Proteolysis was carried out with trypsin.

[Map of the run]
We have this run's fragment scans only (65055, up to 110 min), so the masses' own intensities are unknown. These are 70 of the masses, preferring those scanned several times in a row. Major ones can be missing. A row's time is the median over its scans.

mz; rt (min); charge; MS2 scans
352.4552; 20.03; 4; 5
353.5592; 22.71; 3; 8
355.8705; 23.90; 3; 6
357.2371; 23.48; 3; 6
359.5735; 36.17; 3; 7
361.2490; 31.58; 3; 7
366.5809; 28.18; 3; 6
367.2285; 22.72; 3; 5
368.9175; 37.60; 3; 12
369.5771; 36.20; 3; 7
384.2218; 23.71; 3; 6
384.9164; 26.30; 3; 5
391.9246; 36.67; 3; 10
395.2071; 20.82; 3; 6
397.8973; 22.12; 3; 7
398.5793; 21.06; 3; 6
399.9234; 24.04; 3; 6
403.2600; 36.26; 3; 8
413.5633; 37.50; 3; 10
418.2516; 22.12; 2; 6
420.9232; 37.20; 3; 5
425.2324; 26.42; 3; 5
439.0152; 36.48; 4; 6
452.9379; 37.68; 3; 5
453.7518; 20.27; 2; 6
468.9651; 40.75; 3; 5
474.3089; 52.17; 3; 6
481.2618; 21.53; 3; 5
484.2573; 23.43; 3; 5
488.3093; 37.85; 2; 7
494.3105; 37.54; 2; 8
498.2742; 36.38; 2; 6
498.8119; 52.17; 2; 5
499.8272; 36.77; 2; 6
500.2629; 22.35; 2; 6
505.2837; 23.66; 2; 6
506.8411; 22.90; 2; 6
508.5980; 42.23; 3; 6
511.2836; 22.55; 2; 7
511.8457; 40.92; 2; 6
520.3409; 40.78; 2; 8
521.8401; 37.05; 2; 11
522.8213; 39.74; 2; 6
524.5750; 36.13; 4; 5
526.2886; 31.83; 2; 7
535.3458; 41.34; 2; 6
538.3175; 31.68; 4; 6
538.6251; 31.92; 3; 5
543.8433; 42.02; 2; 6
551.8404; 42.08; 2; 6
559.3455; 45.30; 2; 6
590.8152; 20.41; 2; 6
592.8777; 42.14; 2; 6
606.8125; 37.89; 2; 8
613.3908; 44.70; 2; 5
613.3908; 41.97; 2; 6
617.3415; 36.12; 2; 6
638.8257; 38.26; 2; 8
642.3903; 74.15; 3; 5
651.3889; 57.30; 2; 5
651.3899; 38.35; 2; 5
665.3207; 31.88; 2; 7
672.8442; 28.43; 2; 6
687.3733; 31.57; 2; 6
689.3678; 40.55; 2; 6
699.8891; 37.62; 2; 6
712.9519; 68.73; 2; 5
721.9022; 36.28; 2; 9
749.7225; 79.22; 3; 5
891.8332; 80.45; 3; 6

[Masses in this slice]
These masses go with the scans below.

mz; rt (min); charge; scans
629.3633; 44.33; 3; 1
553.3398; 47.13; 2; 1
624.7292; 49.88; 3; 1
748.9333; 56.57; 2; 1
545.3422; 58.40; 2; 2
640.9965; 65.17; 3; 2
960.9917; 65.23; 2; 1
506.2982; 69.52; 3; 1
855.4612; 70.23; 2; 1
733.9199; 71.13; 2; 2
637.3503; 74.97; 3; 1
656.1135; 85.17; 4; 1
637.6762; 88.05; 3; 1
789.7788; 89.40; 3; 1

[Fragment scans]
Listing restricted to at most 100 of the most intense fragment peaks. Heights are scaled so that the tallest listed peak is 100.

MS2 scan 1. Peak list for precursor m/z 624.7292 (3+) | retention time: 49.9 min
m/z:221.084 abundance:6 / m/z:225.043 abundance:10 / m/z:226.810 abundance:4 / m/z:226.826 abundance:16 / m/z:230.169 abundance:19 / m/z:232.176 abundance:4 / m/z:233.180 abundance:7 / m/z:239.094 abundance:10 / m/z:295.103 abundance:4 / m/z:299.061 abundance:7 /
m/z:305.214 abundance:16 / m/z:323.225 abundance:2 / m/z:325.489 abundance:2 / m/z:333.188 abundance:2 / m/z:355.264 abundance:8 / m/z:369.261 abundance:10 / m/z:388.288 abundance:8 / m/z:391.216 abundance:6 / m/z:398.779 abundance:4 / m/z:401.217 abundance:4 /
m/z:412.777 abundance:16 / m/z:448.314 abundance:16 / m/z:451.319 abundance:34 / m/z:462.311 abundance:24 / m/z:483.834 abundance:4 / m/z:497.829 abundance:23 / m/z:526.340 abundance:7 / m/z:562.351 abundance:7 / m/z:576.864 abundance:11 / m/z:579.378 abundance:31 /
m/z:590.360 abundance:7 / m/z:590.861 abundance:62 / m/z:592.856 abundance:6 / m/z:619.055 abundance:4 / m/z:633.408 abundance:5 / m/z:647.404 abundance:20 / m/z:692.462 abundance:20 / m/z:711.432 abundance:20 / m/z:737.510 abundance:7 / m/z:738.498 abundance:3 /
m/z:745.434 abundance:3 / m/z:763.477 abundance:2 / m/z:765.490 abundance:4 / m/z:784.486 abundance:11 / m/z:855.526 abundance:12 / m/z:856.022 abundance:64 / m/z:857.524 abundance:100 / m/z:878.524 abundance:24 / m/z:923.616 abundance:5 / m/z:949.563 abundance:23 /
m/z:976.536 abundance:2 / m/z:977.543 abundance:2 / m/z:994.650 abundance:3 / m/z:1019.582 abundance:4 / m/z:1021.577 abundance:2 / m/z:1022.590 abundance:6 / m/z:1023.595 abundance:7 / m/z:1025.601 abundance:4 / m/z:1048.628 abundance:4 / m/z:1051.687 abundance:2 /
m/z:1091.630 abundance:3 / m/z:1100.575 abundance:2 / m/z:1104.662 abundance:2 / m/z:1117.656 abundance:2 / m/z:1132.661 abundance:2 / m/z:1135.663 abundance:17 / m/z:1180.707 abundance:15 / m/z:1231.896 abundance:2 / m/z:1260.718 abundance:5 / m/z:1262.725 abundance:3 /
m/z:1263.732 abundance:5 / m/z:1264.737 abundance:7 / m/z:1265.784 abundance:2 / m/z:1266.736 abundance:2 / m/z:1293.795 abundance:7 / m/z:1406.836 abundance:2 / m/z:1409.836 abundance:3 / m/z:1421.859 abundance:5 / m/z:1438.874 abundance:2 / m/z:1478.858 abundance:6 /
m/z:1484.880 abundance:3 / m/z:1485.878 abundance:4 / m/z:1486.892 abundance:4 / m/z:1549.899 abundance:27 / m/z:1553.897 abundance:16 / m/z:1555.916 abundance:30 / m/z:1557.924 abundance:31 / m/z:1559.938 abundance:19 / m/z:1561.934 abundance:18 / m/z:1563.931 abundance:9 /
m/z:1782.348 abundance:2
Fragment ions: 451.319 y1, 579.378 y2, 692.462 y3, 878.524 y5, 949.563 y6, 1048.628 y7, 1135.663 y8, 737.510 b1, 369.261 b1 2+, 412.777 b2 2+, 923.616 b3, 462.311 b3 2+, 994.650 b4, 497.829 b4 2+, 526.340 b5 2+, 1180.707 b6, 590.861 b6 2+, 1293.795 b7, 647.404 b7 2+, 1421.859 b8, 711.432 b8 2+, 562.351 y2-NH3, 1117.656 y8-H2O, 619.055 precursor-NH3 3+, 305.214 intact tag
Assignment: [TMTpro]-K[TMTpro]SVAGEIQK[TMTpro] - very high

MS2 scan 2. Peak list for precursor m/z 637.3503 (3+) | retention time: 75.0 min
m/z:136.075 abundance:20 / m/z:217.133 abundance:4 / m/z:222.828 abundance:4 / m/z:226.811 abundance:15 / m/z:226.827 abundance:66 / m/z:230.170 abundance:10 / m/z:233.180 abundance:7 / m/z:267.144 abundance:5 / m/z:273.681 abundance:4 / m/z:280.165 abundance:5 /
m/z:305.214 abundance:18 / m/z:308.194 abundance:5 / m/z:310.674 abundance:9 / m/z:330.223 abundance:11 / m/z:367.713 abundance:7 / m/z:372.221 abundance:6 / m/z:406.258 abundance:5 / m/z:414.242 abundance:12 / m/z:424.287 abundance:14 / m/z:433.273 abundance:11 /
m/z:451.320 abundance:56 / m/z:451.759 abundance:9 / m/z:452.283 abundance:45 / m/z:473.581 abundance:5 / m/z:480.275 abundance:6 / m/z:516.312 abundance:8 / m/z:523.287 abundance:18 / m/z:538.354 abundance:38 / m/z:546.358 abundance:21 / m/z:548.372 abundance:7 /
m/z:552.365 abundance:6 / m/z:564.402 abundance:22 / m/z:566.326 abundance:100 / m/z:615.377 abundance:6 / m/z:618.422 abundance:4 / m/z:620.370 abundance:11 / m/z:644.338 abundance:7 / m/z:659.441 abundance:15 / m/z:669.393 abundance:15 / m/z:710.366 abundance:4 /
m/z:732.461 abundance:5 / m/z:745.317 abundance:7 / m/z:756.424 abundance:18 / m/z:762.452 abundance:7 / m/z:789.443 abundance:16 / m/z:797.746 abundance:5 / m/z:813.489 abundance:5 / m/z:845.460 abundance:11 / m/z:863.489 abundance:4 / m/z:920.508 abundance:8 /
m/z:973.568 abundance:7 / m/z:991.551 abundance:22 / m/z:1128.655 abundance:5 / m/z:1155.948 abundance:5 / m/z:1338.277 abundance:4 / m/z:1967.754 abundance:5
Fragment ions: 451.320 y1, 538.354 y2, 669.393 y3, 756.424 y4, 433.273 b1, 546.358 b2, 659.441 b3, 762.452 b4, 991.551 b7, 136.075 imm(Y), 305.214 intact tag
Assignment: [TMTpro]-QLICTGAYSMSK[TMTpro] - very high

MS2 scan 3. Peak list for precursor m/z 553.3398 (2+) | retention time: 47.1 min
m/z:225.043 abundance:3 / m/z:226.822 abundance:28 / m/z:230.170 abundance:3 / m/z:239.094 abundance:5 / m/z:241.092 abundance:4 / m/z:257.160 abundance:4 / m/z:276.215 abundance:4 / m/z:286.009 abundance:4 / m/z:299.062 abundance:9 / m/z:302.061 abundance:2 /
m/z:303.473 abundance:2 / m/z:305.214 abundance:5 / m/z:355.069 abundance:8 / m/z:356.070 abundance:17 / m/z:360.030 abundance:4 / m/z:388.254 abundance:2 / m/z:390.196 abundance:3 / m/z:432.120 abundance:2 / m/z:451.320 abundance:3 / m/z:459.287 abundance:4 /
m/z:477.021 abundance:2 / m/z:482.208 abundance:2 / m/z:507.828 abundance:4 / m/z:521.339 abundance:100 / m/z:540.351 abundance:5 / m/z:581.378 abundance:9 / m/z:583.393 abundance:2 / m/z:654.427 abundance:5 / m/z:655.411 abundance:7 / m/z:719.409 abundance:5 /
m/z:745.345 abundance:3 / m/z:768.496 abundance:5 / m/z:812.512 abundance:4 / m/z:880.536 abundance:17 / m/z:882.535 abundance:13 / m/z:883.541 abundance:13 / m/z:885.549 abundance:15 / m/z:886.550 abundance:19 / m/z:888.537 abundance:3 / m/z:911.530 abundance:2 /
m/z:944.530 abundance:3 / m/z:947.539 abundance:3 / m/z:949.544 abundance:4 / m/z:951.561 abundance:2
Fragment ions: 583.393 y5, 654.427 y6, 719.409 b4, 257.160 y2-NH3, 459.287 b2-CH4SO, 655.411 b4-CH4SO, 768.496 b5-CH4SO, 521.339 precursor-CH4SO 2+, 305.214 intact tag
Assignment: [TMTpro]-M[Oxidation]APVIVR - high

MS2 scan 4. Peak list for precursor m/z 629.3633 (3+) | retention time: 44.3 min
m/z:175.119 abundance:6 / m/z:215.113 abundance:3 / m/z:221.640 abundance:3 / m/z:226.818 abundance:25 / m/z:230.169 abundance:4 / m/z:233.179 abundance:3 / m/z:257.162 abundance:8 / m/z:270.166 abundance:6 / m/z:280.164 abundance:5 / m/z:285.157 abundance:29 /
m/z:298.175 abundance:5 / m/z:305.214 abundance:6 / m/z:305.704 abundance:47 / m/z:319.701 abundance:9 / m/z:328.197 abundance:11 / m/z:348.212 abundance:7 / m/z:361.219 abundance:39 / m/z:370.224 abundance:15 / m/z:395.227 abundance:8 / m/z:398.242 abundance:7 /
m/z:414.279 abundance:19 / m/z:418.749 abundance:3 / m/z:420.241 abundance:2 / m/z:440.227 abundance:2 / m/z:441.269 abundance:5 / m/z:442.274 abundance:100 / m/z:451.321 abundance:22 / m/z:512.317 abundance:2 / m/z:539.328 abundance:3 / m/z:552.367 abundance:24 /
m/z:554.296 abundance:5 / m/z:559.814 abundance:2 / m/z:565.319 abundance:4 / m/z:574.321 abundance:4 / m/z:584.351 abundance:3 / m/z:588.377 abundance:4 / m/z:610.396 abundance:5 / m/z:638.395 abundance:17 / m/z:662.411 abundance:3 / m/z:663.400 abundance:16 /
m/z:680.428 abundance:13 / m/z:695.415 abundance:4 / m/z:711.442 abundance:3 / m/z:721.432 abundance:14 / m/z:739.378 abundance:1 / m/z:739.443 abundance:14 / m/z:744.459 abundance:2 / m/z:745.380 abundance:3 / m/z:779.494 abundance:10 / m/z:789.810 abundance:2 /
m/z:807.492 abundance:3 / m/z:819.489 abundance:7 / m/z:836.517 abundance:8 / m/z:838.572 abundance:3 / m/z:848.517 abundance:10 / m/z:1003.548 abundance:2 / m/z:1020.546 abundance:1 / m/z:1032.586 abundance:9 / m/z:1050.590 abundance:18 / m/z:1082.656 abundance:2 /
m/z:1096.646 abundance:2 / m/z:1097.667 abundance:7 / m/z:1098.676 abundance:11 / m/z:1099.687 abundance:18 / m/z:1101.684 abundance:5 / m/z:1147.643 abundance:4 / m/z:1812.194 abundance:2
Fragment ions: no ion series assigned
Assignment: none found

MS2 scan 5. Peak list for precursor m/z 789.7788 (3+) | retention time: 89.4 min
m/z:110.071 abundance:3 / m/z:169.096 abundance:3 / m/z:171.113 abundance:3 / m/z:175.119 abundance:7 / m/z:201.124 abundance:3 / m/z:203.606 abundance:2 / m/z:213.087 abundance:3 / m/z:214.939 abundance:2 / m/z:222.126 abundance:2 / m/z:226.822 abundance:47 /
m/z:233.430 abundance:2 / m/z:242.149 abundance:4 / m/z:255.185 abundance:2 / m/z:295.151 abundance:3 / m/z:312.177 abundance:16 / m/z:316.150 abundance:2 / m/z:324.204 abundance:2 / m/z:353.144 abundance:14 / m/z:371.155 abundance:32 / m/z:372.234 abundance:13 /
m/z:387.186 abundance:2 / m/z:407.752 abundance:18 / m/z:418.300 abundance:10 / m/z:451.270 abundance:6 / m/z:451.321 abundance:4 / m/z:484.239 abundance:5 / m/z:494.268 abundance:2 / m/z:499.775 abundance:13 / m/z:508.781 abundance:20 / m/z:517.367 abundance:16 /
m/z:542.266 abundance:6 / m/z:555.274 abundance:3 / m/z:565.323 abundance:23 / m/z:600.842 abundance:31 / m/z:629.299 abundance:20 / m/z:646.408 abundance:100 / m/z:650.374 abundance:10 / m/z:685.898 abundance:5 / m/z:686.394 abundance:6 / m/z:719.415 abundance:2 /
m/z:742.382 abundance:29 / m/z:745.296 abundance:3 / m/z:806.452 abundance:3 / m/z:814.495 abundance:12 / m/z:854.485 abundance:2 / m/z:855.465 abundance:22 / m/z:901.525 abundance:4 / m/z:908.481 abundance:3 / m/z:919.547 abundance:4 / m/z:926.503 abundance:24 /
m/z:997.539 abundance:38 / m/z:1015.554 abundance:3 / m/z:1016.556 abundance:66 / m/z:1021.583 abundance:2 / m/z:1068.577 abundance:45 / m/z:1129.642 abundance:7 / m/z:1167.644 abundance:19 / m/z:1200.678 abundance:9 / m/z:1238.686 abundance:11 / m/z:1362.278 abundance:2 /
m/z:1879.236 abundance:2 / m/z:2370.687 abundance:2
Fragment ions: 175.119 y1, 312.177 y2, 542.266 y4, 629.299 y5, 742.382 y6, 855.465 y7, 926.503 y8, 997.539 y9, 1068.577 y10, 1167.644 y11, 1238.686 y12, 418.300 b1, 517.367 b2, 646.408 b3, 814.495 b5, 901.525 b6, 1016.556 b7, 1129.642 b8, 1200.678 b9, 295.151 y2-NH3, 169.096 int(PA), 171.113 int(AV), 201.124 int(LS), 242.149 int(AVA), 316.150 int(SDL), 371.155 int(PASD), 387.186 int(ASDL), 484.239 int(PASDL), 555.274 int(PASDLA), 110.071 imm(H)
Assignment: [TMTpro]-LVEPASDLAVAAAILSTEHR - very high

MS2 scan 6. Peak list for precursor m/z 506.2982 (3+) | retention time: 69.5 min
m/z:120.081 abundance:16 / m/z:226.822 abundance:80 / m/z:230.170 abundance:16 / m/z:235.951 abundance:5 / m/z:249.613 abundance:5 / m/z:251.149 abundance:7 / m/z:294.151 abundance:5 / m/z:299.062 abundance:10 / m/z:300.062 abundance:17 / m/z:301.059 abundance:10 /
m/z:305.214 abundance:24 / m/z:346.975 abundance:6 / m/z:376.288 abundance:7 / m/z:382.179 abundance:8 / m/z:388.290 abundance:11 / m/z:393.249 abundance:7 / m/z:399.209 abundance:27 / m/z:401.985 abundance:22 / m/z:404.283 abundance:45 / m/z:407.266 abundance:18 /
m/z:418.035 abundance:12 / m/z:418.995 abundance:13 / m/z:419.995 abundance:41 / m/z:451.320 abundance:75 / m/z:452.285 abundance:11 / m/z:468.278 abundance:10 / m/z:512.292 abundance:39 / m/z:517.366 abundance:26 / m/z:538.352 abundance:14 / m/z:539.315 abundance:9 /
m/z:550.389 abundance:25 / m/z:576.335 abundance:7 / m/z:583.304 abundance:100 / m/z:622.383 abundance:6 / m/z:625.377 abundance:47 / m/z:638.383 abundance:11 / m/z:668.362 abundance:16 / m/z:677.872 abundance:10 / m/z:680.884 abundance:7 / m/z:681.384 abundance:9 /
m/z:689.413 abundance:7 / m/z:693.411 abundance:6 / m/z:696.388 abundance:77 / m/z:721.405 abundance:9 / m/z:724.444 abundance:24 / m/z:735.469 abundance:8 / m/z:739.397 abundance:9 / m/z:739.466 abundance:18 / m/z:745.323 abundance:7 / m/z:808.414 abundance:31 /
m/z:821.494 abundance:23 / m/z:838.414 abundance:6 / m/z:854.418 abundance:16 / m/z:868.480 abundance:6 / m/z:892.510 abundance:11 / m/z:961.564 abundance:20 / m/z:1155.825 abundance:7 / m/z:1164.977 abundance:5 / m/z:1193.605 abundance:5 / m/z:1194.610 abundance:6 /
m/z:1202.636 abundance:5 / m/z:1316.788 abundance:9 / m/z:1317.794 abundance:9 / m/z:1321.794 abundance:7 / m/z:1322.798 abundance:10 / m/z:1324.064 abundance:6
Fragment ions: 399.209 y3, 512.292 y4, 625.377 y5, 724.444 y6, 821.494 y7, 468.278 b1, 583.304 b2, 696.388 b3, 892.510 b5, 382.179 y3-NH3, 305.214 intact tag
Assignment: [TMTpro]-YDLPVILHSR - very high

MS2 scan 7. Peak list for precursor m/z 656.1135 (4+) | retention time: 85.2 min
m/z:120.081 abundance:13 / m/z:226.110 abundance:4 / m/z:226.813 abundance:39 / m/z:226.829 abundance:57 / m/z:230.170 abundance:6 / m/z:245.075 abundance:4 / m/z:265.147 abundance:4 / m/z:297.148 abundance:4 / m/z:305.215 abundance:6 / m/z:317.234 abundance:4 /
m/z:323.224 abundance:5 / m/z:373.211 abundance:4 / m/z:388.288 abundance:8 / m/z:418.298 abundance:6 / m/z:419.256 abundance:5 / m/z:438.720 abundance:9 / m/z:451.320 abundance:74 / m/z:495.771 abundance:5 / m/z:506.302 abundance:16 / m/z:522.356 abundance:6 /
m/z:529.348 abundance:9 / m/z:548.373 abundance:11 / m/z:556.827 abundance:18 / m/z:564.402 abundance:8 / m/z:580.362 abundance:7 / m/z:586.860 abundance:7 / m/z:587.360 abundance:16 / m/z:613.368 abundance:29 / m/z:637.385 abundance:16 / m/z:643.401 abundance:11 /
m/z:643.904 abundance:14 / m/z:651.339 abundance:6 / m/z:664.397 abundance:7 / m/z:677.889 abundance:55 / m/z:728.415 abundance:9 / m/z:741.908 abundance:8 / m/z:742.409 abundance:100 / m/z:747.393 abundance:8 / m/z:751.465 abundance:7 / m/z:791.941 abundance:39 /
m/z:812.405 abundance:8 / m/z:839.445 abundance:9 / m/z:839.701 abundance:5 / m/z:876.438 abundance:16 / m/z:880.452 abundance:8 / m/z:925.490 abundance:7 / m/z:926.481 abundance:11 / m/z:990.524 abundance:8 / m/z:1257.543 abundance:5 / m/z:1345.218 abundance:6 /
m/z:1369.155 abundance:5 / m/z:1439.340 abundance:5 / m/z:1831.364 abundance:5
Fragment ions: no ion series assigned
Assignment: no reliable match

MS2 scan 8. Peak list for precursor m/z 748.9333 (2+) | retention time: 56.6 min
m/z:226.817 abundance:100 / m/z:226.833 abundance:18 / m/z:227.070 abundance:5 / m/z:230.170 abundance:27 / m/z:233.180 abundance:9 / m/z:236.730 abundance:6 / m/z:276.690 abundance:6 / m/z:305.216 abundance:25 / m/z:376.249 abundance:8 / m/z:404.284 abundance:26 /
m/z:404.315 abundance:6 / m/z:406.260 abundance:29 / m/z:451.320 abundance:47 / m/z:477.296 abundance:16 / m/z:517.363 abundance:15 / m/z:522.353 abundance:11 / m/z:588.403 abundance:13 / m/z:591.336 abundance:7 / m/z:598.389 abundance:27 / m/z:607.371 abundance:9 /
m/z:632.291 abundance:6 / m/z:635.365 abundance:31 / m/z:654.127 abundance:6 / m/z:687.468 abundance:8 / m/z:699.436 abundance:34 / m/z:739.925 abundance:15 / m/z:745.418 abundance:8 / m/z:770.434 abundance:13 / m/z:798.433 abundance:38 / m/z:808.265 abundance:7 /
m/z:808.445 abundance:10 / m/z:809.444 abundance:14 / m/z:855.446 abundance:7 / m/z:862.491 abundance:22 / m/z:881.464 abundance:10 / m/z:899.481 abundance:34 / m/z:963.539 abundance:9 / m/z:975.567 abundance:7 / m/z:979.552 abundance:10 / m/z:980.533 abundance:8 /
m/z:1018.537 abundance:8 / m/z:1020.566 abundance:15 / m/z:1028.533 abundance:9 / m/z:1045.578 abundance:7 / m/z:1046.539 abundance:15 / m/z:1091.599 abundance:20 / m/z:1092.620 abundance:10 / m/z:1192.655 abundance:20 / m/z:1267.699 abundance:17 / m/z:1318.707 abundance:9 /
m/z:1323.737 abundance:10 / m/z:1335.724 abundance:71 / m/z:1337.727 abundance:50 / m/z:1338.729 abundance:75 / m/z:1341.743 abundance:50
Fragment ions: 451.320 y1, 598.389 y2, 699.436 y3, 862.491 y4, 963.539 y5, 1020.566 y6, 1091.599 y7, 406.260 b1, 477.296 b2, 635.365 b4, 798.433 b5, 899.481 b6, 1046.539 b7, 881.464 b6-H2O, 1028.533 b7-H2O, 607.371 a4, 770.434 a5, 739.925 precursor-H2O 2+, 305.216 intact tag
Assignment: [TMTpro]-TAGTYTFK[TMTpro] - very high

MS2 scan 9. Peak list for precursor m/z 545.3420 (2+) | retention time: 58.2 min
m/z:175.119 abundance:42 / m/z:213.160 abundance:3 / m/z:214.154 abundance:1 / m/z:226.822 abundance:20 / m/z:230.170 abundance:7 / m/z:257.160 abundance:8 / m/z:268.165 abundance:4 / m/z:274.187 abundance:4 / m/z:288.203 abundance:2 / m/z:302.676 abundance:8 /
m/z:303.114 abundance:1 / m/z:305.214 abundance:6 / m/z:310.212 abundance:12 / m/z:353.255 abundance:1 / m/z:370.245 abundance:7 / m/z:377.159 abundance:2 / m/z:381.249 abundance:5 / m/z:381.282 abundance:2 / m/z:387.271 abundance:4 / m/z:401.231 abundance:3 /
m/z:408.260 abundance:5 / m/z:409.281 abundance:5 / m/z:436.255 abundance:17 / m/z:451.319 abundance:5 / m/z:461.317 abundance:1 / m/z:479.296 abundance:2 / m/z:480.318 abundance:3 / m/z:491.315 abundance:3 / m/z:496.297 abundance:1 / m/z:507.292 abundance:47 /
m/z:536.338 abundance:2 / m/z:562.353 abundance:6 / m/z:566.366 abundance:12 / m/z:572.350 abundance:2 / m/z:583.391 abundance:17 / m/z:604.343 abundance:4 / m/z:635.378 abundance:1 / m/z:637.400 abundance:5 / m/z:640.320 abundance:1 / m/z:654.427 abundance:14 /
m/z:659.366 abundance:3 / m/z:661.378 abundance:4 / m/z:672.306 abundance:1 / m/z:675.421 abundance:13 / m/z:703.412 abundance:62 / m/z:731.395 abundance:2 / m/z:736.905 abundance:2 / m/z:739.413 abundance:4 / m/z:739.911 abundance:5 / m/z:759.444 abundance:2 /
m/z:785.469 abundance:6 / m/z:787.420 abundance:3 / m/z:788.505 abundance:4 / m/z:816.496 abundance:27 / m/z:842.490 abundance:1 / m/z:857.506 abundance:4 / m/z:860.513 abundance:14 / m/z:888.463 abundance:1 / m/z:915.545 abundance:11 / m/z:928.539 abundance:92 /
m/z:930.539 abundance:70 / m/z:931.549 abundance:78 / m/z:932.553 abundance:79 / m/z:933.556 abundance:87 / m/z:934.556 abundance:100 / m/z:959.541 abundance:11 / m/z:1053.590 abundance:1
Relative to scan 3, the neutral mass is about 16.00 Da lighter. Shared peaks include scan 3's y5 and y6. Shifted by that mass: that scan's b4 to 703.412.
Fragment ions: 175.119 y1, 274.187 y2, 387.271 y3, 583.391 y5, 654.427 y6, 436.255 b1, 507.292 b2, 604.343 b3, 703.412 b4, 816.496 b5, 257.160 y2-NH3, 370.245 y3-NH3, 566.366 y5-NH3, 637.400 y6-NH3, 408.260 a1, 479.296 a2, 675.421 a4, 788.505 a5, 536.338 precursor-H2O 2+, 268.165 int(APV), 310.212 int(PVI), 381.249 int(APVI), 409.281 int(PVIV), 305.214 intact tag
Assignment: [TMTpro]-MAPVIVR - very high
Looks chimeric with: [TMTpro]-SVALATGAYAHIR, 3+, precursor 545.32. Ions: 288.203 y2, 491.315 b2, 496.297 y4, 562.353 b3, 659.366 y5, 787.420 y7, 888.463 y8

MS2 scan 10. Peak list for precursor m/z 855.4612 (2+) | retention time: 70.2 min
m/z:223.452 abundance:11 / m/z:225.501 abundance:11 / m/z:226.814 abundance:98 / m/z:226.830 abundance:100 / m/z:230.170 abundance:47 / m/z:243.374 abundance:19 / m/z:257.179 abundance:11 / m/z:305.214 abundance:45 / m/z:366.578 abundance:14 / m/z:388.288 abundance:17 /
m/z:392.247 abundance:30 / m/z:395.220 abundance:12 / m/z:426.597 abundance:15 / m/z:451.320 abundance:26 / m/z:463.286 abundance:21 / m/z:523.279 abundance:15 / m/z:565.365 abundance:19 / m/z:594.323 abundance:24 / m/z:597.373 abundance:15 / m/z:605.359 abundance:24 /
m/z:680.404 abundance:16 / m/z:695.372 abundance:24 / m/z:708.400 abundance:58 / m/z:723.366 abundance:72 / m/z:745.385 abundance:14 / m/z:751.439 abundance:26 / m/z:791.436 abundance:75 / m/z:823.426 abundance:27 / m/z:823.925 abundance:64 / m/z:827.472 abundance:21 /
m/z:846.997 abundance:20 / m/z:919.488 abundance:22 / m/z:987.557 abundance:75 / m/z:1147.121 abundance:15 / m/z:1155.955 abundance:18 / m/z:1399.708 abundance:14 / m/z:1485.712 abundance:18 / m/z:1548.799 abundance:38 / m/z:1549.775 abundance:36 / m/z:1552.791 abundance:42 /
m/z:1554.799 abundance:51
Fragment ions: 451.320 y1, 605.359 y3, 791.436 y4, 987.557 y6, 392.247 b1, 463.286 b2, 594.323 b3, 723.366 b4, 919.488 b6, 695.372 a4, 305.214 intact tag
Assignment: [TMTpro]-SAMEPVWN[Ammonia-loss]GK[TMTpro] - moderate

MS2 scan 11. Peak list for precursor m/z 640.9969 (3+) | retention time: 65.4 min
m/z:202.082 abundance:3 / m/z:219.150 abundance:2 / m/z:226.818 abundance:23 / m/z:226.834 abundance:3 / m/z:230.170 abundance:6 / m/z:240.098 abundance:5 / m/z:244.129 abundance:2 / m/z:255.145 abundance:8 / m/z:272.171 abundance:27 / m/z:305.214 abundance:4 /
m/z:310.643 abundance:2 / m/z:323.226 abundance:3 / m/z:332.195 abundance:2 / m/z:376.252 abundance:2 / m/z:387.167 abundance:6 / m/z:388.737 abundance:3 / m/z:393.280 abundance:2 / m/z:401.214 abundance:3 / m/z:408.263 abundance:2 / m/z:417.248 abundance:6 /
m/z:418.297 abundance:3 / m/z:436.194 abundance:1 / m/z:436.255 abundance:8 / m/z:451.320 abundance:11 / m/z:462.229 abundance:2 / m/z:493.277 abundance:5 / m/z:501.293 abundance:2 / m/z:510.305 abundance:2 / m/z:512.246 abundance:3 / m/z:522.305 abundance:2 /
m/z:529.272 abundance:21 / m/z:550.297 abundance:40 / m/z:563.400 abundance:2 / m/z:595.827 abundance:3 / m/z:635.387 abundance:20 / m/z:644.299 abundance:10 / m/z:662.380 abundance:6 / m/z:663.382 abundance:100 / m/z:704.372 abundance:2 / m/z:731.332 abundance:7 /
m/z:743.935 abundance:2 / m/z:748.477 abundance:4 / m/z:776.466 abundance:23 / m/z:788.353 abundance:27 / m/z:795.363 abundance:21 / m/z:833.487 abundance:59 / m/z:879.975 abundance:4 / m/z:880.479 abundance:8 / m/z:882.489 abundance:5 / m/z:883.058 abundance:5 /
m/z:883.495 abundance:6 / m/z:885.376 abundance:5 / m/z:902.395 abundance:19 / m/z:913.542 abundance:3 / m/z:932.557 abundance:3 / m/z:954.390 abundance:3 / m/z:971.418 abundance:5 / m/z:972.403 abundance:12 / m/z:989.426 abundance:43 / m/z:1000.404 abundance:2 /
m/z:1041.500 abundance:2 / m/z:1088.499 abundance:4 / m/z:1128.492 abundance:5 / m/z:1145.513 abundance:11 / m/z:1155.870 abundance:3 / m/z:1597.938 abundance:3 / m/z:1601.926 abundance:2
Fragment ions: 272.171 y2, 401.214 y3, 529.272 y4, 644.299 y5, 731.332 y6, 788.353 y7, 902.395 y8, 989.426 y9, 1088.499 y10, 1145.513 y11, 436.255 b1, 493.277 b2, 550.297 b3, 663.382 b4, 776.466 b5, 833.487 b6, 932.557 b7, 255.145 y2-NH3, 512.246 y4-NH3, 885.376 y8-NH3, 971.418 y9-H2O, 972.403 y9-NH3, 1128.492 y11-NH3, 408.263 a1, 522.305 a3, 635.387 a4, 202.082 int(SN), 244.129 int(GVS), 305.214 intact tag
Assignment: [TMTpro]-MGGLLGVSNGSDQEPR - very high

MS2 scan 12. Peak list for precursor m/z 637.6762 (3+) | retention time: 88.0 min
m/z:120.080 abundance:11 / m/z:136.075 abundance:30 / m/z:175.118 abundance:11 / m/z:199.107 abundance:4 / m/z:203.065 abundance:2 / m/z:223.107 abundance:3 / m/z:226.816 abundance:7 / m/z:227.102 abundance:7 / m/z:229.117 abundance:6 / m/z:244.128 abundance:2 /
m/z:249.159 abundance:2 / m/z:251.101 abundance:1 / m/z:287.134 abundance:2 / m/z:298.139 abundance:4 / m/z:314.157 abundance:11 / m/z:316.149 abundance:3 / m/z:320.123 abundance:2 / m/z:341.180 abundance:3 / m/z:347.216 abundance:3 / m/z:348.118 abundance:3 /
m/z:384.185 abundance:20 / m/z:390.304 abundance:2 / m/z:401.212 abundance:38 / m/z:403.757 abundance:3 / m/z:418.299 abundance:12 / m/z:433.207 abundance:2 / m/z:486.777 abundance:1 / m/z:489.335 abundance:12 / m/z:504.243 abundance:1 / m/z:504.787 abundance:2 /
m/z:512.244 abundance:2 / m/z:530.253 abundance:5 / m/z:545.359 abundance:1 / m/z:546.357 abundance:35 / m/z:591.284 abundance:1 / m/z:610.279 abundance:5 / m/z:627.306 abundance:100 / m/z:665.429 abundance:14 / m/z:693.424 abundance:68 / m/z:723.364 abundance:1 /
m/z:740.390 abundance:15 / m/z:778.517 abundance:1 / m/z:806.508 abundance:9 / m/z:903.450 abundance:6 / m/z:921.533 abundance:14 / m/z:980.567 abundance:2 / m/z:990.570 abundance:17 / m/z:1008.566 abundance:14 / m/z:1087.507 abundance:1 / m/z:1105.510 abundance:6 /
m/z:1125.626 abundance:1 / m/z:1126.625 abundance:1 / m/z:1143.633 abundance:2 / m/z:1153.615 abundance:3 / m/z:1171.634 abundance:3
Fragment ions: 175.118 y1, 401.212 y3, 530.253 y4, 627.306 y5, 314.157 y5 2+, 740.390 y6, 903.450 y7, 1105.510 y9, 418.299 b1, 489.335 b2, 546.357 b3, 693.424 b4, 806.508 b5, 921.533 b6, 1008.566 b7, 1171.634 b8, 287.134 y2-NH3, 384.185 y3-NH3, 512.244 y4-H2O, 610.279 y5-NH3, 723.364 y6-NH3, 1087.507 y9-H2O, 1153.615 b8-H2O, 390.304 a1, 665.429 a4, 778.517 a5, 980.567 a7, 1143.633 a8, 199.107 int(PE-CO), 203.065 int(DS), 223.107 int(SY-CO), 227.102 int(PE), 229.117 int(LD), 251.101 int(SY), 298.139 int(LDS-H2O), 316.149 int(LDS), 433.207 int(GFLD), 120.080 imm(F), 136.075 imm(Y)
Assignment: [TMTpro]-LAGFLDSYIPEPER - very high

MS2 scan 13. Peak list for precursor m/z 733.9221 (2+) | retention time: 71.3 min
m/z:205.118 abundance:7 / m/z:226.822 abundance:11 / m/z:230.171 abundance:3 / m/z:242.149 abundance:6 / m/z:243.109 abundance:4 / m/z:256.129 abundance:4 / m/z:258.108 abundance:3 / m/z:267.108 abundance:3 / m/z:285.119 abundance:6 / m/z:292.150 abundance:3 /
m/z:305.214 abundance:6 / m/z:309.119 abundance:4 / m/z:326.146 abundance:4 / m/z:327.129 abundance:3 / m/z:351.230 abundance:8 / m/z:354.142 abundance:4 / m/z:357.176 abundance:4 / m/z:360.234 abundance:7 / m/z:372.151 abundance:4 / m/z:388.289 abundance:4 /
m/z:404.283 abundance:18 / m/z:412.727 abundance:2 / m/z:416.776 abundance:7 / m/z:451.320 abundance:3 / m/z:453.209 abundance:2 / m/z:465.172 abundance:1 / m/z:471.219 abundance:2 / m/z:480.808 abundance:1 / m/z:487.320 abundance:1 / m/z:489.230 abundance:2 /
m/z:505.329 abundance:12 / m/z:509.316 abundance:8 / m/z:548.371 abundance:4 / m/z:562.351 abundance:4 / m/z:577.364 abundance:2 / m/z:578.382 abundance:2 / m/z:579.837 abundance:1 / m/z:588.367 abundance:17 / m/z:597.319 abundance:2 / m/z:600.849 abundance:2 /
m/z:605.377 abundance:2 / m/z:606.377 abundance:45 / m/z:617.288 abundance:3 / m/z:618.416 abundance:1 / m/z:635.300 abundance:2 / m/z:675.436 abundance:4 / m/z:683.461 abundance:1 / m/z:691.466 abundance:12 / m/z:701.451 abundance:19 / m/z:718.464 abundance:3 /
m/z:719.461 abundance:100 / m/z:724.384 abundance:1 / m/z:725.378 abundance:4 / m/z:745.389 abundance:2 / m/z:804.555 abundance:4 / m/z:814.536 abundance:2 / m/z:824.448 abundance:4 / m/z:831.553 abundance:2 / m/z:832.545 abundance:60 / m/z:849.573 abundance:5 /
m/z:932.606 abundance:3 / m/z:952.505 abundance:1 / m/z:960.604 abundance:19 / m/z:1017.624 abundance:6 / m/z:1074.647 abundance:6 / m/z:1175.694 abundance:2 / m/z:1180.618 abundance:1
Fragment ions: 205.118 y2, 292.150 y3, 635.300 y7, 404.283 b1, 505.329 b2, 606.377 b3, 719.461 b4, 832.545 b5, 960.604 b6, 1017.624 b7, 1074.647 b8, 1175.694 b9, 489.230 y6-H2O, 617.288 y7-H2O, 487.320 b2-H2O, 588.367 b3-H2O, 701.451 b4-H2O, 814.536 b5-H2O, 578.382 a3, 691.466 a4, 804.555 a5, 932.606 a6, 242.149 int(IQ), 243.109 int(QGG), 305.214 intact tag
Assignment: [TMTpro]-VTTIIQGGTSSV - very high

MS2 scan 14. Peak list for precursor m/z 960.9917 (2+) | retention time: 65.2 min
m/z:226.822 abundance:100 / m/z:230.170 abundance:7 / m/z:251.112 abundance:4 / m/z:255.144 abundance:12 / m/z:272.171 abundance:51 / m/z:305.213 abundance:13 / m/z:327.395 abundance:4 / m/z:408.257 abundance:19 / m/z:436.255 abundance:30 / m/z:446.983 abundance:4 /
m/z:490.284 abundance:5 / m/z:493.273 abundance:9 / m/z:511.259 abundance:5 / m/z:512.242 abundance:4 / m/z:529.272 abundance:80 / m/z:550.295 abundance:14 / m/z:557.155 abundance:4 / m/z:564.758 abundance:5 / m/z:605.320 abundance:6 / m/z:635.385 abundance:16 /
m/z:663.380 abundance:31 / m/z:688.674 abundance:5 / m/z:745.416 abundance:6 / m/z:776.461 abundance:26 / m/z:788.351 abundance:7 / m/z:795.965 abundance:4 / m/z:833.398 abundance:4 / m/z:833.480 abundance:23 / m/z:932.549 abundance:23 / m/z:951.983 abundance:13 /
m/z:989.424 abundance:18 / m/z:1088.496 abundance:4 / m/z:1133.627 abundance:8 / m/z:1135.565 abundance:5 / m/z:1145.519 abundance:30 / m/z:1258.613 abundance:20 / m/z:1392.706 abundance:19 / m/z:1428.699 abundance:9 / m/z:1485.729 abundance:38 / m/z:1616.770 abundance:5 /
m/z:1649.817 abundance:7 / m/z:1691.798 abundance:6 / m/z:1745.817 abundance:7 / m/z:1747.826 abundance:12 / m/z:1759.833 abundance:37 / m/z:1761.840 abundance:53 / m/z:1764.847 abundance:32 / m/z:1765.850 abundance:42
The same neutral mass as scan 11, in a different charge state and at about the same time. Shared peaks include that scan's b6, b7, y2, y4, y7, y9, y10 and y11.
Fragment ions: 272.171 y2, 529.272 y4, 788.351 y7, 989.424 y9, 1088.496 y10, 1145.519 y11, 1258.613 y12, 1428.699 y14, 1485.729 y15, 436.255 b1, 493.273 b2, 550.295 b3, 663.380 b4, 776.461 b5, 833.480 b6, 932.549 b7, 1133.627 b9, 1392.706 b12, 1649.817 b14, 255.144 y2-NH3, 511.259 y4-H2O, 512.242 y4-NH3, 564.758 y11-NH3 2+, 408.257 a1, 635.385 a4, 951.983 precursor-H2O 2+, 305.213 intact tag
Assignment: [TMTpro]-MGGLLGVSNGSDQEPR - very high

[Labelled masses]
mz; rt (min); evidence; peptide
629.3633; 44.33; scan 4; no label
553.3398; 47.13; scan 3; [TMTpro]-M[Oxidation]APVIVR
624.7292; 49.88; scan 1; [TMTpro]-K[TMTpro]SVAGEIQK[TMTpro]
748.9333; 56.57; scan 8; [TMTpro]-TAGTYTFK[TMTpro]
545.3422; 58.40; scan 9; [TMTpro]-MAPVIVR
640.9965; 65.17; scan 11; [TMTpro]-MGGLLGVSNGSDQEPR
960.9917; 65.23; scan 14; [TMTpro]-MGGLLGVSNGSDQEPR
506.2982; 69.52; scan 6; [TMTpro]-YDLPVILHSR
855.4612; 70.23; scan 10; [TMTpro]-SAMEPVWN[Ammonia-loss]GK[TMTpro] (uncertain)
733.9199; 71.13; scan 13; [TMTpro]-VTTIIQGGTSSV
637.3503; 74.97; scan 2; [TMTpro]-QLICTGAYSMSK[TMTpro]
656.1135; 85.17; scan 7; no label
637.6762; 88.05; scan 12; [TMTpro]-LAGFLDSYIPEPER
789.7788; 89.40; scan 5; [TMTpro]-LVEPASDLAVAAAILSTEHR